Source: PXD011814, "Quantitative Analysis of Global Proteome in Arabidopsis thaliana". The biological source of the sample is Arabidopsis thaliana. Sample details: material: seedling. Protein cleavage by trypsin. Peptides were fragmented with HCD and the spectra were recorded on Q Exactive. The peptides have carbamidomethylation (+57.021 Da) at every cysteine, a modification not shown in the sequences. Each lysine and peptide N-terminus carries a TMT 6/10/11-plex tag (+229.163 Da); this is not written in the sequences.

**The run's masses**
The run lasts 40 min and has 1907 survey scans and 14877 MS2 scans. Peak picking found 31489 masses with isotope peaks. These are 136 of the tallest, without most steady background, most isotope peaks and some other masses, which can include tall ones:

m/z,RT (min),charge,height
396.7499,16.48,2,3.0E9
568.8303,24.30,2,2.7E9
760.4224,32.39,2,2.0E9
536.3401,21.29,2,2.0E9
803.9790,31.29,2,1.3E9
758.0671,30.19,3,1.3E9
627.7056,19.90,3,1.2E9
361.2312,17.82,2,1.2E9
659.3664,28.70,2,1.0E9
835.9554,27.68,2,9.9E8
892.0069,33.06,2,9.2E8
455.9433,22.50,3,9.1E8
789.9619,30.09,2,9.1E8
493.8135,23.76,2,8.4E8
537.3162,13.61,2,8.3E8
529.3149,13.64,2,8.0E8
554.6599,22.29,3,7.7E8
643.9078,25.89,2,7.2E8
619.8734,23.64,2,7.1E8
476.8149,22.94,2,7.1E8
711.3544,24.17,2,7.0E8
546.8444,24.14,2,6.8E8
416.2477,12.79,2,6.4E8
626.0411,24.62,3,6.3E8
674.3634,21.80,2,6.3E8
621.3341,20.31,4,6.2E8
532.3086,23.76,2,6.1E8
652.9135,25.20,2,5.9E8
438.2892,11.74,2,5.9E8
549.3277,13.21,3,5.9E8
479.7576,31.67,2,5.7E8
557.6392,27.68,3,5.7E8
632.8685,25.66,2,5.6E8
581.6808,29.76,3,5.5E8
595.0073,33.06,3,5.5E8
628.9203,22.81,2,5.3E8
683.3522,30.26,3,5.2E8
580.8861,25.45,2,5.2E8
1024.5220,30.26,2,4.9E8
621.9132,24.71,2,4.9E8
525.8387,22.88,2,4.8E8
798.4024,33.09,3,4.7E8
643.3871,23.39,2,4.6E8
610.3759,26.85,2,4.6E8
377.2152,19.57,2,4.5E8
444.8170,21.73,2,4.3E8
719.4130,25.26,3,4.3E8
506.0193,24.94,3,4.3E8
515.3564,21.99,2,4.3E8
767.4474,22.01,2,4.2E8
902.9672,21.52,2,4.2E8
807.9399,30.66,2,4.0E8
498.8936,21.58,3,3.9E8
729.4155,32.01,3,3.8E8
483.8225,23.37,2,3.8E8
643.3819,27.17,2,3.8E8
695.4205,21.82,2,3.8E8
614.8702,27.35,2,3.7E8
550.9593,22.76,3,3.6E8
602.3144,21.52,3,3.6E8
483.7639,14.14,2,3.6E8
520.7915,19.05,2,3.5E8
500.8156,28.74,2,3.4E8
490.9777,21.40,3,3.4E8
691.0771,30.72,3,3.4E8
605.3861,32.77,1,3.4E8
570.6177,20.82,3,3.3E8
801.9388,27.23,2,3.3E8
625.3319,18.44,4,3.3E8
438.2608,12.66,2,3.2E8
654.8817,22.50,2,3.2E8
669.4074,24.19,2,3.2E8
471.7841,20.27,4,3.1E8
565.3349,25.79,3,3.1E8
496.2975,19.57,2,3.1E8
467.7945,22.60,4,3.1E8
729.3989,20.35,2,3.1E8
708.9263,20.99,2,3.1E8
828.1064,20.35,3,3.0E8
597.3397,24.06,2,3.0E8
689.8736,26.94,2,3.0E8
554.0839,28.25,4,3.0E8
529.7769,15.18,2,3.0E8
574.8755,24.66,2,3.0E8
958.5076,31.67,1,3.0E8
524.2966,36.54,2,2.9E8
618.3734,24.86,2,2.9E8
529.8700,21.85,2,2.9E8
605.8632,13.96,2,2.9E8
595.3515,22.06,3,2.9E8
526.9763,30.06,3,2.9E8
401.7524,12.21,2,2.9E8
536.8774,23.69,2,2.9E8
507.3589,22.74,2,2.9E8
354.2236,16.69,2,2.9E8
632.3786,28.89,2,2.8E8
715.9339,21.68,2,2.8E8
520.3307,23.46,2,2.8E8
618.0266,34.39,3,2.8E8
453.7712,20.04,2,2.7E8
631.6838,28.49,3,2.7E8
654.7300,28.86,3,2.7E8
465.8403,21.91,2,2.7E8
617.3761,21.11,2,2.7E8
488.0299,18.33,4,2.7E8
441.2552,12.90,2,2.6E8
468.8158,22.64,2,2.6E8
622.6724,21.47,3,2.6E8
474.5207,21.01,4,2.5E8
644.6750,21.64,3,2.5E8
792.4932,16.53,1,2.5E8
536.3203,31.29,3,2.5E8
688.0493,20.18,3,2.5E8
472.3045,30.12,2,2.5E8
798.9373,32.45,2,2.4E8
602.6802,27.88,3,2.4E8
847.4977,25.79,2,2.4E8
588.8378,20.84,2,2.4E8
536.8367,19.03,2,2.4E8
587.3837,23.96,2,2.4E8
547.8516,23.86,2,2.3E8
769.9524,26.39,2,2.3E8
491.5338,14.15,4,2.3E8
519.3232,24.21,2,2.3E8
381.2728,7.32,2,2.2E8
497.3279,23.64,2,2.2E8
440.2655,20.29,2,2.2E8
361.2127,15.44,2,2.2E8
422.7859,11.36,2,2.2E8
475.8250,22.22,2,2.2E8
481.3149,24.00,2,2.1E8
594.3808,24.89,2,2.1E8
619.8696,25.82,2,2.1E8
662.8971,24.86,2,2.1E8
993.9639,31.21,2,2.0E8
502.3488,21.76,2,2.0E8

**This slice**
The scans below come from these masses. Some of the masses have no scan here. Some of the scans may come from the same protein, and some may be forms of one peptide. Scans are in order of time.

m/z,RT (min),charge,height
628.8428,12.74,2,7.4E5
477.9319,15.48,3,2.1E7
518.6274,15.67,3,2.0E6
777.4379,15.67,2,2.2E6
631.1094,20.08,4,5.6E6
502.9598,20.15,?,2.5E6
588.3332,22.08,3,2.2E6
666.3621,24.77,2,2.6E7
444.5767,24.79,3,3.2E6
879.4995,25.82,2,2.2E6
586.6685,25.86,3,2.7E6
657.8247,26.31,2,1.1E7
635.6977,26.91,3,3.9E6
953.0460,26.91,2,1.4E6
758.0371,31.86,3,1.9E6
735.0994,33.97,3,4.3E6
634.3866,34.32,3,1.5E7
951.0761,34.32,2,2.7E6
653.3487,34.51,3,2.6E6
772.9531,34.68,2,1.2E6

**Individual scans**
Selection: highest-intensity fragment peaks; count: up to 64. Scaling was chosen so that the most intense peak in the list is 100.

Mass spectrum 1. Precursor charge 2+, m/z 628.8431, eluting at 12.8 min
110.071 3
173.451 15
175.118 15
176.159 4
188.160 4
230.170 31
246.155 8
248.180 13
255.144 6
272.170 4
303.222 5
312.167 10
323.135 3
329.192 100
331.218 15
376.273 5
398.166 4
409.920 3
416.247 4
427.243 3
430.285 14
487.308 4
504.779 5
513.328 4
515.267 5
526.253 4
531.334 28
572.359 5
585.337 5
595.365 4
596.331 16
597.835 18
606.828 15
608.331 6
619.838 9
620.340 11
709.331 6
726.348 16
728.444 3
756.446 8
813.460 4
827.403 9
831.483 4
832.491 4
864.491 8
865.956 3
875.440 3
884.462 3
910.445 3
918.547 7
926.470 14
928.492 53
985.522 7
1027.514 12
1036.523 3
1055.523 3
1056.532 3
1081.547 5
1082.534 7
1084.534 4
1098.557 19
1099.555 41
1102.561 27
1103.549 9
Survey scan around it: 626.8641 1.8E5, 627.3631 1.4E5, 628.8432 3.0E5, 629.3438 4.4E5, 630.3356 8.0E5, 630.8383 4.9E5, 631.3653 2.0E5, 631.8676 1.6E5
Candidate: TVTPQGDGPR
Match confidence: 99%
Other possibilities: none found
From: E3 ubiquitin-protein ligase PRT6 (PRT6, F4KCC2)
Interpreted peaks:
| m/z | ion |
|---|---|
| 329.192 | y3 |
| 928.492 | b7 |
| 230.170 | cleaved tag |
| 531.334 | b3 |
| 726.348 | y7 |
| 175.118 | y1 |
| 331.218 | b1 |
| 926.470 | y9 |
| 430.285 | b2 |
| 620.340 | p-NH3++ |
| 312.167 | y3-NH3 |
| 619.838 | p-H2O++ |
| 827.403 | y8 |
| 756.446 | b5 |
| 985.522 | b8 |
| 255.144 | y2-NH3 |
| 709.331 | y7-NH3 |
| 303.222 | a1 |
| 813.460 | b6 |
| 513.328 | b3-H2O |
| 398.166 | internal PQGD |
| 272.170 | y2 |

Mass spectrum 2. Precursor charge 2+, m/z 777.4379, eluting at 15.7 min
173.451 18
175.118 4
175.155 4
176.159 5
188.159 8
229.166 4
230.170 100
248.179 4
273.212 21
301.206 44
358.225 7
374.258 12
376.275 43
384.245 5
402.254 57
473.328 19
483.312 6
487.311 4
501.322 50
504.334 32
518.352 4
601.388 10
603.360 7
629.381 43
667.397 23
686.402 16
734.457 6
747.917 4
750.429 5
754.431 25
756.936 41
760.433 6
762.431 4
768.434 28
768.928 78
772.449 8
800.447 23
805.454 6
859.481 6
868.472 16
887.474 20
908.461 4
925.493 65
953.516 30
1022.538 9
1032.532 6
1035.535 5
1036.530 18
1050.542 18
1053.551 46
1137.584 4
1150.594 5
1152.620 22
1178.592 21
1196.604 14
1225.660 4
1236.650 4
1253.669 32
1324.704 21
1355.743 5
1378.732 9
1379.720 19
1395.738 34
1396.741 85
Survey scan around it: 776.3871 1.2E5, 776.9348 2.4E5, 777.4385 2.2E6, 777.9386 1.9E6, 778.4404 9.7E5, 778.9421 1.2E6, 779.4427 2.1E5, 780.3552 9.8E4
Candidate: ATVQGNSYQK
Match confidence: 99%
Other possibilities: none found
From: Villin-3 (VLN3, O81645)
Interpreted peaks:
| m/z | ion |
|---|---|
| 230.170 | cleaved tag |
| 768.928 | p-NH3++ |
| 925.493 | y6 |
| 402.254 | b2 |
| 501.322 | b3 |
| 1053.551 | y7 |
| 301.206 | b1 |
| 376.275 | y1 |
| 629.381 | b4 |
| 1253.669 | y9 |
| 504.334 | y2 |
| 768.434 | p-H2O++ |
| 754.431 | y4 |
| 800.447 | b6 |
| 667.397 | y3 |
| 1152.620 | y8 |
| 273.212 | a1 |
| 1178.592 | b9 |
| 887.474 | b7 |
| 473.328 | a3 |
| 1036.530 | y7-NH3 |
| 1050.542 | b8 |
| 686.402 | b5 |
| 868.472 | y5 |
| 374.258 | a2 |
| 601.388 | a4 |
| 772.449 | a6 |
| 483.312 | b3-H2O |
| 1032.532 | b8-H2O |
| 859.481 | a7 |
| 1035.535 | y7-H2O |
| 384.245 | b2-H2O |
| 1236.650 | y9-NH3 |
| 908.461 | y6-NH3 |
| 487.311 | y2-NH3 |

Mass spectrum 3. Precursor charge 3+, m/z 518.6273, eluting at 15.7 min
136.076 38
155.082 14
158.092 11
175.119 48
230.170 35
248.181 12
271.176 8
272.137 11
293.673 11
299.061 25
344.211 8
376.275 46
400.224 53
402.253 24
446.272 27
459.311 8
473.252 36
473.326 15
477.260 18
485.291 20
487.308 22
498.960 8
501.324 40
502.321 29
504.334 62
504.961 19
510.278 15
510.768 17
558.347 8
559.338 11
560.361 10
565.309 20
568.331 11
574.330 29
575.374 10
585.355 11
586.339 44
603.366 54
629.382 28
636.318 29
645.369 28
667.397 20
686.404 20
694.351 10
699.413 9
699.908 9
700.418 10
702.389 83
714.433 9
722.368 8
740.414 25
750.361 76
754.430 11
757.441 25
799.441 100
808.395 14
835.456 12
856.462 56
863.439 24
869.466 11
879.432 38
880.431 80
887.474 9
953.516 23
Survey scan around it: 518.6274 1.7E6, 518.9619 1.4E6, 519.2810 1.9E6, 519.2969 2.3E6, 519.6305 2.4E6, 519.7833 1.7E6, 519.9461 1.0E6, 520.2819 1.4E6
Same neutral mass as scan 2, in a different charge state and at about the same time. Shared peaks include that scan's b3, b4, b5, b7, y1, y2, y3 and y4.
Candidate: ATVQGNSYQK
Match confidence: 99%
Other possibilities: none found
From: Villin-3 (VLN3, O81645)
Interpreted peaks:
| m/z | ion |
|---|---|
| 504.334 | y2 |
| 376.275 | y1 |
| 501.324 | b3 |
| 136.076 | Imm-Y |
| 230.170 | cleaved tag |
| 629.382 | b4 |
| 402.253 | b2 |
| 487.308 | y2-NH3 |
| 686.404 | b5 |
| 667.397 | y3 |
| 473.326 | a3 |
| 754.430 | y4 |
| 869.466 | b7-H2O |
| 887.474 | b7 |

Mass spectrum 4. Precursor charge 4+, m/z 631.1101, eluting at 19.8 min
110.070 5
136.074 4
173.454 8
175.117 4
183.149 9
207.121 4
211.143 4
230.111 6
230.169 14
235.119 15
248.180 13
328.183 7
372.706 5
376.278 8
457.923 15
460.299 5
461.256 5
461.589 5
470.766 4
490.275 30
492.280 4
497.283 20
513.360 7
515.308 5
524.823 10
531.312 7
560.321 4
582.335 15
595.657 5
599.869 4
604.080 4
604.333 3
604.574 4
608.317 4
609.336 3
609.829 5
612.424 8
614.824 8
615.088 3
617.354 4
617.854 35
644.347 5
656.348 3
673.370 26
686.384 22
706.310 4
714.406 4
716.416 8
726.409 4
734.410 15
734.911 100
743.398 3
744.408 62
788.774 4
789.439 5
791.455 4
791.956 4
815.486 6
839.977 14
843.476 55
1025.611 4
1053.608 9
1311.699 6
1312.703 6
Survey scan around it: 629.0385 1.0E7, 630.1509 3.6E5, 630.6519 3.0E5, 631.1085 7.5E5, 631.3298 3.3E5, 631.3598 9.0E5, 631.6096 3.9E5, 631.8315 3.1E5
Candidate: EGVTGAVPIPHADEGKEK
Match confidence: 99%
Other possibilities: none found
From: Probable bifunctional methylthioribulose-1-phosphate dehydratase/enolase-phosphatase E1 (At5g53850, Q9FN41)
Interpreted peaks:
| m/z | ion |
|---|---|
| 734.911 | y9++ |
| 744.408 | b6 |
| 843.476 | b7 |
| 617.854 | y7++ |
| 490.275 | y9+++ |
| 673.370 | b5 |
| 686.384 | y8++ |
| 582.335 | y6++ |
| 457.923 | y8+++ |
| 235.119 | internal PH |
| 839.977 | y11++ |
| 230.169 | cleaved tag |
| 524.823 | y5++ |
| 183.149 | internal PI-CO |
| 1053.608 | b9 |
| 376.278 | y1 |
| 716.416 | a6 |
| 815.486 | a7 |
| 230.111 | internal TGA |
| 110.070 | Imm-H |
| 460.299 | y4++ |
| 791.956 | y10++ isotope |
| 791.455 | y10++ |
| 211.143 | internal PI |
| 560.321 | y11+++ |
| 1025.611 | a9 |
| 609.336 | y7-NH3++ |

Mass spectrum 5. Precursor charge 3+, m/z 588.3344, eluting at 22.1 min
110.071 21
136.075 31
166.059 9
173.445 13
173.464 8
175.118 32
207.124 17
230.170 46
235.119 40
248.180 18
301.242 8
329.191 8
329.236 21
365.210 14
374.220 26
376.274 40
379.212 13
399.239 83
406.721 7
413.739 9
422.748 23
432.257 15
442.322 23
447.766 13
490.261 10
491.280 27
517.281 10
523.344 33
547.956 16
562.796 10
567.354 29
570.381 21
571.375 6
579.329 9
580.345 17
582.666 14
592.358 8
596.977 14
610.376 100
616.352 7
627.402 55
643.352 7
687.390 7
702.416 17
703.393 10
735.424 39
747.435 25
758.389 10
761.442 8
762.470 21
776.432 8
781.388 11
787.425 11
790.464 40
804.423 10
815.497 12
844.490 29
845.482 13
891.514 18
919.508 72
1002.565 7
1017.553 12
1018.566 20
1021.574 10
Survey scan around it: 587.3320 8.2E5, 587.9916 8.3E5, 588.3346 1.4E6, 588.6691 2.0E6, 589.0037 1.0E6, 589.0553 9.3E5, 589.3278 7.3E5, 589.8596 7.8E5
Candidate: VIQGYEPHSFK
Match confidence: 99%
Other possibilities: none found
From: Villin-3 (VLN3, O81645)
Interpreted peaks:
| m/z | ion |
|---|---|
| 610.376 | y3 |
| 919.508 | b6 |
| 627.402 | b4 |
| 230.170 | cleaved tag |
| 376.274 | y1 |
| 790.464 | b5 |
| 235.119 | internal PH |
| 523.344 | y2 |
| 136.075 | Imm-Y |
| 844.490 | y5 |
| 374.220 | y4++ |
| 747.435 | y4 |
| 442.322 | b2 |
| 422.748 | y5++ |
| 329.236 | b1 |
| 570.381 | b3 |
| 110.071 | Imm-H |
| 762.470 | a5 |
| 891.514 | a6 |
| 207.124 | internal PH-CO |
| 413.739 | y5-H2O++ |
| 301.242 | a1 |

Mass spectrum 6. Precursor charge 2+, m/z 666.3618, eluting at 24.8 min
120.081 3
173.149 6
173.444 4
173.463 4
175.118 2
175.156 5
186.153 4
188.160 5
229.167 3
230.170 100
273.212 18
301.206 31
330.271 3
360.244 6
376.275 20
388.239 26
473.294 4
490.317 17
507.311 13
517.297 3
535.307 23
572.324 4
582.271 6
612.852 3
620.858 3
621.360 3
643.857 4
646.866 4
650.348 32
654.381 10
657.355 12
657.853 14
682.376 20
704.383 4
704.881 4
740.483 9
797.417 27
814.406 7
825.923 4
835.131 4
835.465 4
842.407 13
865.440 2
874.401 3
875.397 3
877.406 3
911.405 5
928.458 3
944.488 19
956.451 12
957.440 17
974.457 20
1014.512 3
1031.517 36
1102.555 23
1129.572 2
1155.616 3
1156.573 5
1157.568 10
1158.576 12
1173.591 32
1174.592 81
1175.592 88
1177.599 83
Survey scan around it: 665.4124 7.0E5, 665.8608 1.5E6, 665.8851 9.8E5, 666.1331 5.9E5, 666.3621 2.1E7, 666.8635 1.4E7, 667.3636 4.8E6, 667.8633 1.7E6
Candidate: ASFFCNK
Match confidence: 99%
Other possibilities: none found
From: NAD(P)H-quinone oxidoreductase subunit 5, chloroplastic (ndhF, P56752)
Interpreted peaks:
| m/z | ion |
|---|---|
| 230.170 | cleaved tag |
| 1031.517 | y6 |
| 650.348 | y3 |
| 301.206 | b1 |
| 797.417 | y4 |
| 388.239 | b2 |
| 535.307 | b3 |
| 682.376 | b4 |
| 376.275 | y1 |
| 944.488 | y5 |
| 273.212 | a1 |
| 490.317 | y2 |
| 657.853 | p-NH3++ |
| 507.311 | a3 |
| 842.407 | b5 |
| 657.355 | p-H2O++ |
| 956.451 | b6 |
| 654.381 | a4 |
| 814.406 | a5 |
| 360.244 | a2 |
| 473.294 | y2-NH3 |
| 928.458 | a6 |
| 517.297 | b3-H2O |
| 120.081 | Imm-F |

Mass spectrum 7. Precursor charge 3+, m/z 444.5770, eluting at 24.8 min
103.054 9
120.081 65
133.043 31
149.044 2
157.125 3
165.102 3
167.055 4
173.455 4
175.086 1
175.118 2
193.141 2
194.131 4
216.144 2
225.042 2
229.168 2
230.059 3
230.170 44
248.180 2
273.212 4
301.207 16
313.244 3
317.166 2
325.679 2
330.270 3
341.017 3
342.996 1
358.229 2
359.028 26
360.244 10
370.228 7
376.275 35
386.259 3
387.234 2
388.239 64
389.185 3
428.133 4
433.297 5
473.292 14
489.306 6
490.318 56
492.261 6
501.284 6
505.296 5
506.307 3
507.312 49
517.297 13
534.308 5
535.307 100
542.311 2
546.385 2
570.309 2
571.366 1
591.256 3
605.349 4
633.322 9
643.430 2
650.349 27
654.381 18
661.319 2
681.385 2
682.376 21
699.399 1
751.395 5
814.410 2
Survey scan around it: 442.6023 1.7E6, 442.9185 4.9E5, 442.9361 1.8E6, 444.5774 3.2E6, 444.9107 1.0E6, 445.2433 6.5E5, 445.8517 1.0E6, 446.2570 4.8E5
Same neutral mass as scan 6, at another charge and at about the same time. The peaks in common include that scan's b1, b2, b3, b4, y1, y2 and y3.
Candidate: ASFFCNK
Match confidence: 99%
Other possibilities: none found
From: NAD(P)H-quinone oxidoreductase subunit 5, chloroplastic (ndhF, P56752)
Interpreted peaks:
| m/z | ion |
|---|---|
| 535.307 | b3 |
| 120.081 | Imm-F |
| 388.239 | b2 |
| 490.318 | y2 |
| 507.312 | a3 |
| 230.170 | cleaved tag |
| 376.275 | y1 |
| 133.043 | Imm-C(cam) |
| 650.349 | y3 |
| 682.376 | b4 |
| 654.381 | a4 |
| 301.207 | b1 |
| 473.292 | y2-NH3 |
| 517.297 | b3-H2O |
| 360.244 | a2 |
| 633.322 | y3-NH3 |
| 370.228 | b2-H2O |
| 273.212 | a1 |
| 317.166 | y3-NH3++ |
| 325.679 | y3++ |

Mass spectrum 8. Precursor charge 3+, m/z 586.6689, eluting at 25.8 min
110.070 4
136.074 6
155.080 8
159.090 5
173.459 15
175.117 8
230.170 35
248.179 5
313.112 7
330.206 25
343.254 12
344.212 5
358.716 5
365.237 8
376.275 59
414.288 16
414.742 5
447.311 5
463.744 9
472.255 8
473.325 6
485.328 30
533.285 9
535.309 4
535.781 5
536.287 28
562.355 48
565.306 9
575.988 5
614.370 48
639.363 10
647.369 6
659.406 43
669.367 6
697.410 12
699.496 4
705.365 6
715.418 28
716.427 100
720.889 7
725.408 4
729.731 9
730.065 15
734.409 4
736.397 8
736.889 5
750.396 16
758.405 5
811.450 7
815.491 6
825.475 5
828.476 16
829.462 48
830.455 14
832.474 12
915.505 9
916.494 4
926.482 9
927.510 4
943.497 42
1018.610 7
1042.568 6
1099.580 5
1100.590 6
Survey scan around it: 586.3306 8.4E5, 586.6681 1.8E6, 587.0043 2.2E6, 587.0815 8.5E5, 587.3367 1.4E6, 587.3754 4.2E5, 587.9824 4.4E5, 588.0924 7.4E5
Candidate: LAAETNNVGPWK
Match confidence: 99%
Other possibilities: none found
From: hypothetical protein (AT9943_LOCUS17021, A0A7G2F1H0)
Interpreted peaks:
| m/z | ion |
|---|---|
| 716.427 | y4 |
| 376.275 | y1 |
| 829.462 | b6 |
| 614.370 | b4 |
| 562.355 | y2 |
| 659.406 | y3 |
| 943.497 | b7 |
| 230.170 | cleaved tag |
| 485.328 | b3 |
| 715.418 | b5 |
| 330.206 | y3++ |
| 414.288 | b2 |
| 697.410 | b5-H2O |
| 343.254 | b1 |
| 915.505 | a7 |
| 926.482 | b7-NH3 |
| 155.080 | internal GP |
| 811.450 | b6-H2O |
| 1042.568 | b8 |
| 815.491 | y5 |
| 1100.590 | b9 isotope |
| 159.090 | Imm-W |
| 1099.580 | b9 |
| 358.716 | y4++ |

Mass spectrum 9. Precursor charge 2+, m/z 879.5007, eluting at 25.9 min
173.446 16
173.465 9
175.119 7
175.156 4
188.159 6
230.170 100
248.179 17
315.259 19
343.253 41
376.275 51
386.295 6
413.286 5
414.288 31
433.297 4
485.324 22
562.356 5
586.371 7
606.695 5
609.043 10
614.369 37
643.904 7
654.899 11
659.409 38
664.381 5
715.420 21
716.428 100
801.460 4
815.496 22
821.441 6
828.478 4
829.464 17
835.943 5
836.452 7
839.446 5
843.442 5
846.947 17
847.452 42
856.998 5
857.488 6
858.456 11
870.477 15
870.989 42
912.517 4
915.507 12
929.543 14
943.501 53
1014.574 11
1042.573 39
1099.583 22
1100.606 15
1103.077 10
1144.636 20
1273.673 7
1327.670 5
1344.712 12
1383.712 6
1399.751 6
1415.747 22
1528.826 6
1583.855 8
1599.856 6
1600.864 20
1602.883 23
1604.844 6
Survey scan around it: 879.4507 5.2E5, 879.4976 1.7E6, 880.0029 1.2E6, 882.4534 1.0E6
Same neutral mass as scan 8, in a different charge state and at about the same time. The peaks in common include scan 8's b7, b8, b9, y1, y2, y3, y4 and y5.
Candidate: LAAETNNVGPWK
Match confidence: 99%
Other possibilities: none found
From: hypothetical protein (AT9943_LOCUS17021, A0A7G2F1H0)
Interpreted peaks:
| m/z | ion |
|---|---|
| 230.170 | cleaved tag |
| 716.428 | y4 |
| 943.501 | b7 |
| 376.275 | y1 |
| 870.989 | p-NH3++ |
| 343.253 | b1 |
| 1042.573 | b8 |
| 659.409 | y3 |
| 614.369 | b4 |
| 414.288 | b2 |
| 815.496 | y5 |
| 1099.583 | b9 |
| 1415.747 | y11 |
| 485.324 | b3 |
| 715.420 | b5 |
| 1144.636 | y8 |
| 315.259 | a1 |
| 829.464 | b6 |
| 929.543 | y6 |
| 1344.712 | y10 |
| 915.507 | a7 |
| 1014.574 | a8 |
| 586.371 | a4 |
| 1273.673 | y9 |
| 386.295 | a2 |
| 562.356 | y2 |
| 1327.670 | y10-NH3 |
| 912.517 | y6-NH3 |

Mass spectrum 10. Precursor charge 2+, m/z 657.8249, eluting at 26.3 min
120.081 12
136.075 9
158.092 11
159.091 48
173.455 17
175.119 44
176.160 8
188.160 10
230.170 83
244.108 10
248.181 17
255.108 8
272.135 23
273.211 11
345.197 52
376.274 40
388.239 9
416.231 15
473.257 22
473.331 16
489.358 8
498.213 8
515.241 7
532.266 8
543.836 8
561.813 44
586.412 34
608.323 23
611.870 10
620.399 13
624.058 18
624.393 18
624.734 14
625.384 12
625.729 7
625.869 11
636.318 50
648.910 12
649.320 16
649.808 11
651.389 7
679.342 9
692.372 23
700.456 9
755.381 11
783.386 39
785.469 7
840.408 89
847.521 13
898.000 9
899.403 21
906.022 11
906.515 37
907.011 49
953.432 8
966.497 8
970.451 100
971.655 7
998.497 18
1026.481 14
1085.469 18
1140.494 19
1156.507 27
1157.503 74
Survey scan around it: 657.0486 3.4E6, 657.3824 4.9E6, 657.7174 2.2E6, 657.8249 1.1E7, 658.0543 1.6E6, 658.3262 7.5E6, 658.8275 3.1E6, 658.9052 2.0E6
Candidate: DAGYFGWNR
Match confidence: 99%
Other possibilities: none found
From: hypothetical protein (AT9943_LOCUS17021, A0A7G2F1H0)
Interpreted peaks:
| m/z | ion |
|---|---|
| 970.451 | y8 |
| 840.408 | b6 |
| 230.170 | cleaved tag |
| 345.197 | b1 |
| 636.318 | b4 |
| 159.091 | Imm-W |
| 175.119 | y1 |
| 783.386 | b5 |
| 608.323 | a4 |
| 272.135 | y2-NH3 |
| 473.257 | b3 |
| 899.403 | y7 |
| 998.497 | a7 |
| 649.320 | p-NH3++ |
| 416.231 | b2 |
| 1026.481 | b7 |
| 120.081 | Imm-F |
| 158.092 | y1-NH3 |
| 244.108 | internal GW |
| 388.239 | a2 |
| 136.075 | Imm-Y |
| 532.266 | y4 |
| 953.432 | y8-NH3 |
| 515.241 | y4-NH3 |

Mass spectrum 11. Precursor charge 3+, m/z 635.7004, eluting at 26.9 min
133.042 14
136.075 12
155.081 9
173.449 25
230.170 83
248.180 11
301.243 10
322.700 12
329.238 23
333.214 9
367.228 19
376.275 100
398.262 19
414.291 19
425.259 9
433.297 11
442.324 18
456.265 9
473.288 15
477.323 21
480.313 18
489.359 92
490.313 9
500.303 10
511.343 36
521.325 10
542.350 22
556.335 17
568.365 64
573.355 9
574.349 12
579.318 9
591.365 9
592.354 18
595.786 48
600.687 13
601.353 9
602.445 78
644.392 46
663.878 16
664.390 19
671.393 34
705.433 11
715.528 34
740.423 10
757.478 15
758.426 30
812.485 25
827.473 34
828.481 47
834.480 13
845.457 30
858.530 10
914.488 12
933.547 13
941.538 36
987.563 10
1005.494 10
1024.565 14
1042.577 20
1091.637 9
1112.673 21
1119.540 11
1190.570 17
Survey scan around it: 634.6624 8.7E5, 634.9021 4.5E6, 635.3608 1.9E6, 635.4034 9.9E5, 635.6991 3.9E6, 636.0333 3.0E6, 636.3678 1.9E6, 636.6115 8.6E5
Candidate: AIQESSCNALLLK
Match confidence: 99%
Other possibilities: none found
From: Cytosolic enolase 3 (ENO3, Q9ZW34)
Interpreted peaks:
| m/z | ion |
|---|---|
| 376.275 | y1 |
| 489.359 | y2 |
| 230.170 | cleaved tag |
| 602.445 | y3 |
| 715.528 | y4 |
| 671.393 | b4 |
| 845.457 | b6 |
| 758.426 | b5 |
| 542.350 | b3 |
| 414.291 | b2 |
| 1190.570 | b9 |
| 133.042 | Imm-C(cam) |
| 1119.540 | b8 |
| 1005.494 | b7 |

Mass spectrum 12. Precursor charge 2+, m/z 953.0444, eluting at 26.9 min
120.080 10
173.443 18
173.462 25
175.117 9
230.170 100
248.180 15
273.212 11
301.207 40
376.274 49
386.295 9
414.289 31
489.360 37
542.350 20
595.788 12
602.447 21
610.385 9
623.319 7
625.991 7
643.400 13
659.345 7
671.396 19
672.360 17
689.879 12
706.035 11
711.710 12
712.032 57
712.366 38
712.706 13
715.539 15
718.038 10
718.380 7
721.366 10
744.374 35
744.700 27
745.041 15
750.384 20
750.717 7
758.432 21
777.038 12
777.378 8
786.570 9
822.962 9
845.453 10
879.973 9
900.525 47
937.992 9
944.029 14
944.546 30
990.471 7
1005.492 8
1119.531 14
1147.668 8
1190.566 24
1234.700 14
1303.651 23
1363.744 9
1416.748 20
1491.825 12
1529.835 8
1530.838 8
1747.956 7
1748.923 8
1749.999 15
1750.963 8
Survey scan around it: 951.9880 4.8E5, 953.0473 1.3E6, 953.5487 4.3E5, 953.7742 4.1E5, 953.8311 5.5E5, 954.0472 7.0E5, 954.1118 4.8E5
The same neutral mass as scan 11, in a different charge state and at about the same time. Shared peaks include scan 11's b6, b7, b8, b9, y1, y2, y3 and y4.
Candidate: AIQESSCNALLLK
Match confidence: 99%
Other possibilities: none found
From: Cytosolic enolase 3 (ENO3, Q9ZW34)
Interpreted peaks:
| m/z | ion |
|---|---|
| 230.170 | cleaved tag |
| 376.274 | y1 |
| 301.207 | b1 |
| 489.360 | y2 |
| 414.289 | b2 |
| 944.546 | p-NH3++ |
| 1190.566 | b9 |
| 1303.651 | b10 |
| 602.447 | y3 |
| 758.432 | b5 |
| 542.350 | b3 |
| 1416.748 | b11 |
| 671.396 | b4 |
| 715.539 | y4 |
| 1119.531 | b8 |
| 1234.700 | y9 |
| 944.029 | p-H2O++ |
| 643.400 | a4 |
| 1491.825 | y11 |
| 273.212 | a1 |
| 845.453 | b6 |
| 786.570 | y5 |
| 1363.744 | y10 |
| 386.295 | a2 |
| 1147.668 | y8 |
| 1530.838 | b12 isotope |
| 1005.492 | b7 |
| 1529.835 | b12 |

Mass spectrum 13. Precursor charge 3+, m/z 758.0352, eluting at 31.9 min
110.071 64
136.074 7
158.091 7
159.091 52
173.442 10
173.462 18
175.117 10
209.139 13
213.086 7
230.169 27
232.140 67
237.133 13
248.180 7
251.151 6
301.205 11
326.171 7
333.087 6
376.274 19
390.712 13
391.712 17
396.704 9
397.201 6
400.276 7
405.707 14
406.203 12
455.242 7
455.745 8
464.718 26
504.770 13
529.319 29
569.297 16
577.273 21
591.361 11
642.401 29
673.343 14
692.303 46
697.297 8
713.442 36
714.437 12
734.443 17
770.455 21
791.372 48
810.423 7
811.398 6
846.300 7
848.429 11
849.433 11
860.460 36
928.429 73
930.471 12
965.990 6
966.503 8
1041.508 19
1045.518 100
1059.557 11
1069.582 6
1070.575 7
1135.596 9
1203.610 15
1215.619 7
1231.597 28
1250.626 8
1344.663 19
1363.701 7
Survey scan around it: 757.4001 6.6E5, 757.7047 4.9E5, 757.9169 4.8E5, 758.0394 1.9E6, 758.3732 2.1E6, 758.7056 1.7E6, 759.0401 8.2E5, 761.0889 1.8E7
Candidate: AVELAGCDWIHVDVMDGR
Match confidence: 90%
Other possibilities: none found
From: Ribulose-5-phosphate-3-epimerase, chloroplastic (RPE, Q9SAU2)
Interpreted peaks:
| m/z | ion |
|---|---|
| 1045.518 | b8 |
| 928.429 | y8 |
| 232.140 | y2 |
| 110.071 | Imm-H |
| 159.091 | Imm-W |
| 791.372 | y7 |
| 692.303 | y6 |
| 713.442 | b5 |
| 642.401 | b4 |
| 529.319 | b3 |
| 1231.597 | b9 |
| 230.169 | cleaved tag |
| 464.718 | y8++ |
| 577.273 | y5 |
| 770.455 | b6 |
| 1041.508 | y9 |
| 1344.663 | b10 |
| 237.133 | internal HV |
| 209.139 | internal HV-CO |
| 301.205 | b1 |
| 848.429 | b13++ |
| 175.117 | y1 |
| 400.276 | b2 |
| 158.091 | y1-NH3 |
| 251.151 | internal IH |
| 333.087 | internal GCD |

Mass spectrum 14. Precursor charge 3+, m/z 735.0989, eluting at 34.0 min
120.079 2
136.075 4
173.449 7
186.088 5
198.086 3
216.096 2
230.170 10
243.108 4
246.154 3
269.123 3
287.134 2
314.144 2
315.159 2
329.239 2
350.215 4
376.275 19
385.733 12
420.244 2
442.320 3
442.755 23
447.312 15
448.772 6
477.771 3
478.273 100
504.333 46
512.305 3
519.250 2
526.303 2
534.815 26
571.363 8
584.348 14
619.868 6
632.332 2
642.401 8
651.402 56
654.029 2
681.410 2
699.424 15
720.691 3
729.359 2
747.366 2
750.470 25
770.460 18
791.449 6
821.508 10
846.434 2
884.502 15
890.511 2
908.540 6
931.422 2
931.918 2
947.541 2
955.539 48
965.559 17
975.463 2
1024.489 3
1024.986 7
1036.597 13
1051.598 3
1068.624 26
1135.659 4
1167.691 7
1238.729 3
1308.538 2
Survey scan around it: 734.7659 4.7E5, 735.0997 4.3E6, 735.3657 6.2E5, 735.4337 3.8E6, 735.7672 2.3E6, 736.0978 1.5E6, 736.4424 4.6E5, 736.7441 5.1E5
Candidate: VIEAGANALVAGSAVFGAK
Match confidence: 99%
Other possibilities: none found
From: Ribulose-5-phosphate-3-epimerase, chloroplastic (RPE, Q9SAU2)
Interpreted peaks:
| m/z | ion |
|---|---|
| 651.402 | y4 |
| 955.539 | b8 |
| 504.333 | y3 |
| 1068.624 | b9 |
| 750.470 | y5 |
| 376.275 | y1 |
| 770.460 | b6 |
| 965.559 | y8 |
| 699.424 | b5 |
| 884.502 | b7 |
| 447.312 | y2 |
| 1036.597 | y9 |
| 230.170 | cleaved tag |
| 821.508 | y6 |
| 642.401 | b4 |
| 571.363 | b3 |
| 1167.691 | b10 |
| 908.540 | y7 |
| 186.088 | internal AN |
| 1135.659 | y10 |
| 243.108 | internal GAN |
| 442.320 | b2 |
| 1051.598 | b9-NH3 |
| 198.086 | internal AGS-H2O |
| 1238.729 | b11 |
| 681.410 | b5-H2O |
| 120.079 | Imm-F |
| 314.144 | internal AGAN |
| 947.541 | y8-H2O |
| 287.134 | internal AGSA |
| 329.239 | b1 |
| 216.096 | internal AGS |

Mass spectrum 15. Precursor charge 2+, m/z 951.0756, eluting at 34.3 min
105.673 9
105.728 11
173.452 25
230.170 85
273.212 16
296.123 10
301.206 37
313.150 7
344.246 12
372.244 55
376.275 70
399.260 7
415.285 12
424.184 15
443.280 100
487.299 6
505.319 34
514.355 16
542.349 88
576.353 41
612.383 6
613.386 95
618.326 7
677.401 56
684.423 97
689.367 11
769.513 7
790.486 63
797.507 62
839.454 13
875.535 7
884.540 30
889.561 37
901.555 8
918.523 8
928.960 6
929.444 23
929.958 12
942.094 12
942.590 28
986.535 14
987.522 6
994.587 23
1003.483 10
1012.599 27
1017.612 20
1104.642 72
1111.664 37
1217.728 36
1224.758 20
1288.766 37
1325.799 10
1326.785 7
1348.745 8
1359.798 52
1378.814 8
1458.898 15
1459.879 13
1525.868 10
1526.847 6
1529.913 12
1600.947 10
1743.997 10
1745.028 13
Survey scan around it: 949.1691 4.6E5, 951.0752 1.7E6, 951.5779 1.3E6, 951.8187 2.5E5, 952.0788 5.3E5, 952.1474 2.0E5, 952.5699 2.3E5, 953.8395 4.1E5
Candidate: AAAVAALSQVLTAEK
Match confidence: 99%
Other possibilities: none found
From: Villin-3 (VLN3, O81645)
Interpreted peaks:
| m/z | ion |
|---|---|
| 443.280 | b3 |
| 684.423 | b6 |
| 613.386 | b5 |
| 542.349 | b4 |
| 230.170 | cleaved tag |
| 1104.642 | y8 |
| 376.275 | y1 |
| 790.486 | y5 |
| 797.507 | b7 |
| 677.401 | y4 |
| 372.244 | b2 |
| 1359.798 | y11 |
| 576.353 | y3 |
| 1288.766 | y10 |
| 1111.664 | b10 |
| 889.561 | y6 |
| 301.206 | b1 |
| 1217.728 | y9 |
| 505.319 | y2 |
| 884.540 | b8 |
| 1012.599 | b9 |
| 994.587 | b9-H2O |
| 1224.758 | b11 |
| 1017.612 | y7 |
| 514.355 | a4 |
| 273.212 | a1 |
| 415.285 | a3 |
| 1529.913 | y13 |
| 344.246 | a2 |
| 1325.799 | b12 |
| 1600.947 | y14 |
| 1525.868 | b14 |
| 1378.814 | b13-H2O |
| 769.513 | a7 |

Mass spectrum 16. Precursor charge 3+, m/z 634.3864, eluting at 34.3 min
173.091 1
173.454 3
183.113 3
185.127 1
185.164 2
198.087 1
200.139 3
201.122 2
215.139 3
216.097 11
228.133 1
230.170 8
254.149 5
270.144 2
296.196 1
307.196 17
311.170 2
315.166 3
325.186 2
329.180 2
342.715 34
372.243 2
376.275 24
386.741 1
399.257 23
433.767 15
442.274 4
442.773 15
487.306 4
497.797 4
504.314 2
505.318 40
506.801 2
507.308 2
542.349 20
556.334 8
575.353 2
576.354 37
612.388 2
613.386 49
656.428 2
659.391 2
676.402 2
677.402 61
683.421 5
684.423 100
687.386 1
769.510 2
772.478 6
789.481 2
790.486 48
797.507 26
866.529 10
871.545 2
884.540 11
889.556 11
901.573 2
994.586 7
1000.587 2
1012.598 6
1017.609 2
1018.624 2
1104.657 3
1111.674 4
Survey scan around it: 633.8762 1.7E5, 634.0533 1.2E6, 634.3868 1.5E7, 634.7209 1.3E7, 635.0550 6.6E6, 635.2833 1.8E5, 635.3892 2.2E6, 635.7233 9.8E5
The same neutral mass as scan 15, in a different charge state and at about the same time. Recurring here: scan 15's b10, y1, y2, y3, y4, y5, y6 and y7.
Candidate: AAAVAALSQVLTAEK
Match confidence: 99%
Other possibilities: none found
From: Villin-3 (VLN3, O81645)
Interpreted peaks:
| m/z | ion |
|---|---|
| 684.423 | b6 |
| 677.402 | y4 |
| 613.386 | b5 |
| 790.486 | y5 |
| 505.318 | y2 |
| 576.354 | y3 |
| 797.507 | b7 |
| 376.275 | y1 |
| 542.349 | b4 |
| 884.540 | b8 |
| 889.556 | y6 |
| 216.097 | internal SQ |
| 866.529 | b8-H2O |
| 230.170 | cleaved tag |
| 994.586 | b9-H2O |
| 772.478 | y5-H2O |
| 1012.598 | b9 |
| 487.306 | y2-H2O |
| 1111.674 | b10 |
| 183.113 | internal LS-H2O |
| 315.166 | internal SQV |
| 215.139 | internal LT |
| 200.139 | internal QV-CO |
| 659.391 | y4-H2O |
| 871.545 | y6-H2O |
| 1017.609 | y7 |
| 329.180 | internal LSQ |
| 372.243 | b2 |
| 201.122 | internal LS |
| 656.428 | a6 |
| 311.170 | internal LSQ-H2O |
| 1000.587 | y7-NH3 |
| 769.510 | a7 |
| 386.741 | y5-H2O++ |
| 173.091 | internal TA |
| 228.133 | internal QV |
| 185.127 | internal AL |
| 198.087 | internal SQ-H2O |

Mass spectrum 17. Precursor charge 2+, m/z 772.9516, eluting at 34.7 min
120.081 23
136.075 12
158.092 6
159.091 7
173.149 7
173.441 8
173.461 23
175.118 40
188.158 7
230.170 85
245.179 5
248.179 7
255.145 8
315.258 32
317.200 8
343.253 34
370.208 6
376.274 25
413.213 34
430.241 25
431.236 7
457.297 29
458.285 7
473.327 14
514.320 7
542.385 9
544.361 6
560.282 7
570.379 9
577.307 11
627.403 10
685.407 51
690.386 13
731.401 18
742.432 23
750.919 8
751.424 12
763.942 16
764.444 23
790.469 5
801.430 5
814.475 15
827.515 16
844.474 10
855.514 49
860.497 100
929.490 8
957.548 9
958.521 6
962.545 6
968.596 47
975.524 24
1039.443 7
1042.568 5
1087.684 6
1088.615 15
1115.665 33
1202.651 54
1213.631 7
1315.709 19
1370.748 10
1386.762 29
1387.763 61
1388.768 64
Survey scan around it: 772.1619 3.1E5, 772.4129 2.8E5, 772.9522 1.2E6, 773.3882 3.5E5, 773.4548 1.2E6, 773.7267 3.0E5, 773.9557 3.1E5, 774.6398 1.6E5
Candidate: INIDGLLFPSAR
Match confidence: 99%
Other possibilities: none found
From: Amino acid transporter AVT6A (AVT6A, Q9LI61)
Interpreted peaks:
| m/z | ion |
|---|---|
| 860.497 | y8 |
| 230.170 | cleaved tag |
| 1202.651 | y11 |
| 685.407 | b4 |
| 855.514 | b6 |
| 968.596 | b7 |
| 175.118 | y1 |
| 413.213 | y4-NH3 |
| 343.253 | b1 |
| 1115.665 | b8 |
| 315.258 | a1 |
| 457.297 | b2 |
| 430.241 | y4 |
| 975.524 | y9 |
| 120.081 | Imm-F |
| 742.432 | b5 |
| 764.444 | p-NH3++ |
| 827.515 | a6 |
| 763.942 | p-H2O++ |
| 1088.615 | y10 |
| 690.386 | y6 |
| 577.307 | y5 |
| 542.385 | a3 |
| 570.379 | b3 |
| 560.282 | y5-NH3 |
| 158.092 | y1-NH3 |

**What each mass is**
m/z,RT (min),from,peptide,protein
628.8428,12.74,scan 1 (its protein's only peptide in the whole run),TVTPQGDGPR,PRT6 (rests on one peptide)
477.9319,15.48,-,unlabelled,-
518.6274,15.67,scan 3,ATVQGNSYQK,VLN3
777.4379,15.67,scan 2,ATVQGNSYQK,VLN3
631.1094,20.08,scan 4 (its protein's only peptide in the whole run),EGVTGAVPIPHADEGKEK,At5g53850 (rests on one peptide)
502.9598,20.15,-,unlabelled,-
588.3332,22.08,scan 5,VIQGYEPHSFK,VLN3
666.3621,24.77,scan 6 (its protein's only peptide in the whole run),ASFFCNK,ndhF (rests on one peptide)
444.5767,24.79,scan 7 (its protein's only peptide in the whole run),ASFFCNK,ndhF (rests on one peptide)
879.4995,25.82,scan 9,LAAETNNVGPWK,hypothetical protein (A0A7G2F1H0)
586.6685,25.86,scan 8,LAAETNNVGPWK,hypothetical protein (A0A7G2F1H0)
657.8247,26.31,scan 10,DAGYFGWNR,hypothetical protein (A0A7G2F1H0)
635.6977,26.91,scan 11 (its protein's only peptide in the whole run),AIQESSCNALLLK,ENO3 (rests on one peptide)
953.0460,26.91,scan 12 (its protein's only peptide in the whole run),AIQESSCNALLLK,ENO3 (rests on one peptide)
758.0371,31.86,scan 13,AVELAGCDWIHVDVMDGR,RPE
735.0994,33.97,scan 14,VIEAGANALVAGSAVFGAK,RPE
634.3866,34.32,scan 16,AAAVAALSQVLTAEK,VLN3
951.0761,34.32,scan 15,AAAVAALSQVLTAEK,VLN3
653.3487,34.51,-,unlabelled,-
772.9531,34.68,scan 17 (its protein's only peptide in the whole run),INIDGLLFPSAR,AVT6A (rests on one peptide)

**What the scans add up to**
- Scans 2, 3, 5, 15 and 16: 3 peptides of Villin-3 (VLN3, O81645). These scans cover residues 328-338, 724-733 and 829-843 of its 965 residues.
- Scans 8, 9 and 10: 2 peptides of hypothetical protein (AT9943_LOCUS17021, A0A7G2F1H0). These scans cover residues 49-60 and 186-194 of its 501 residues.
- Scans 13 and 14: 2 peptides of Ribulose-5-phosphate-3-epimerase, chloroplastic (RPE, Q9SAU2). These scans cover residues 78-95 and 243-261 of its 281 residues.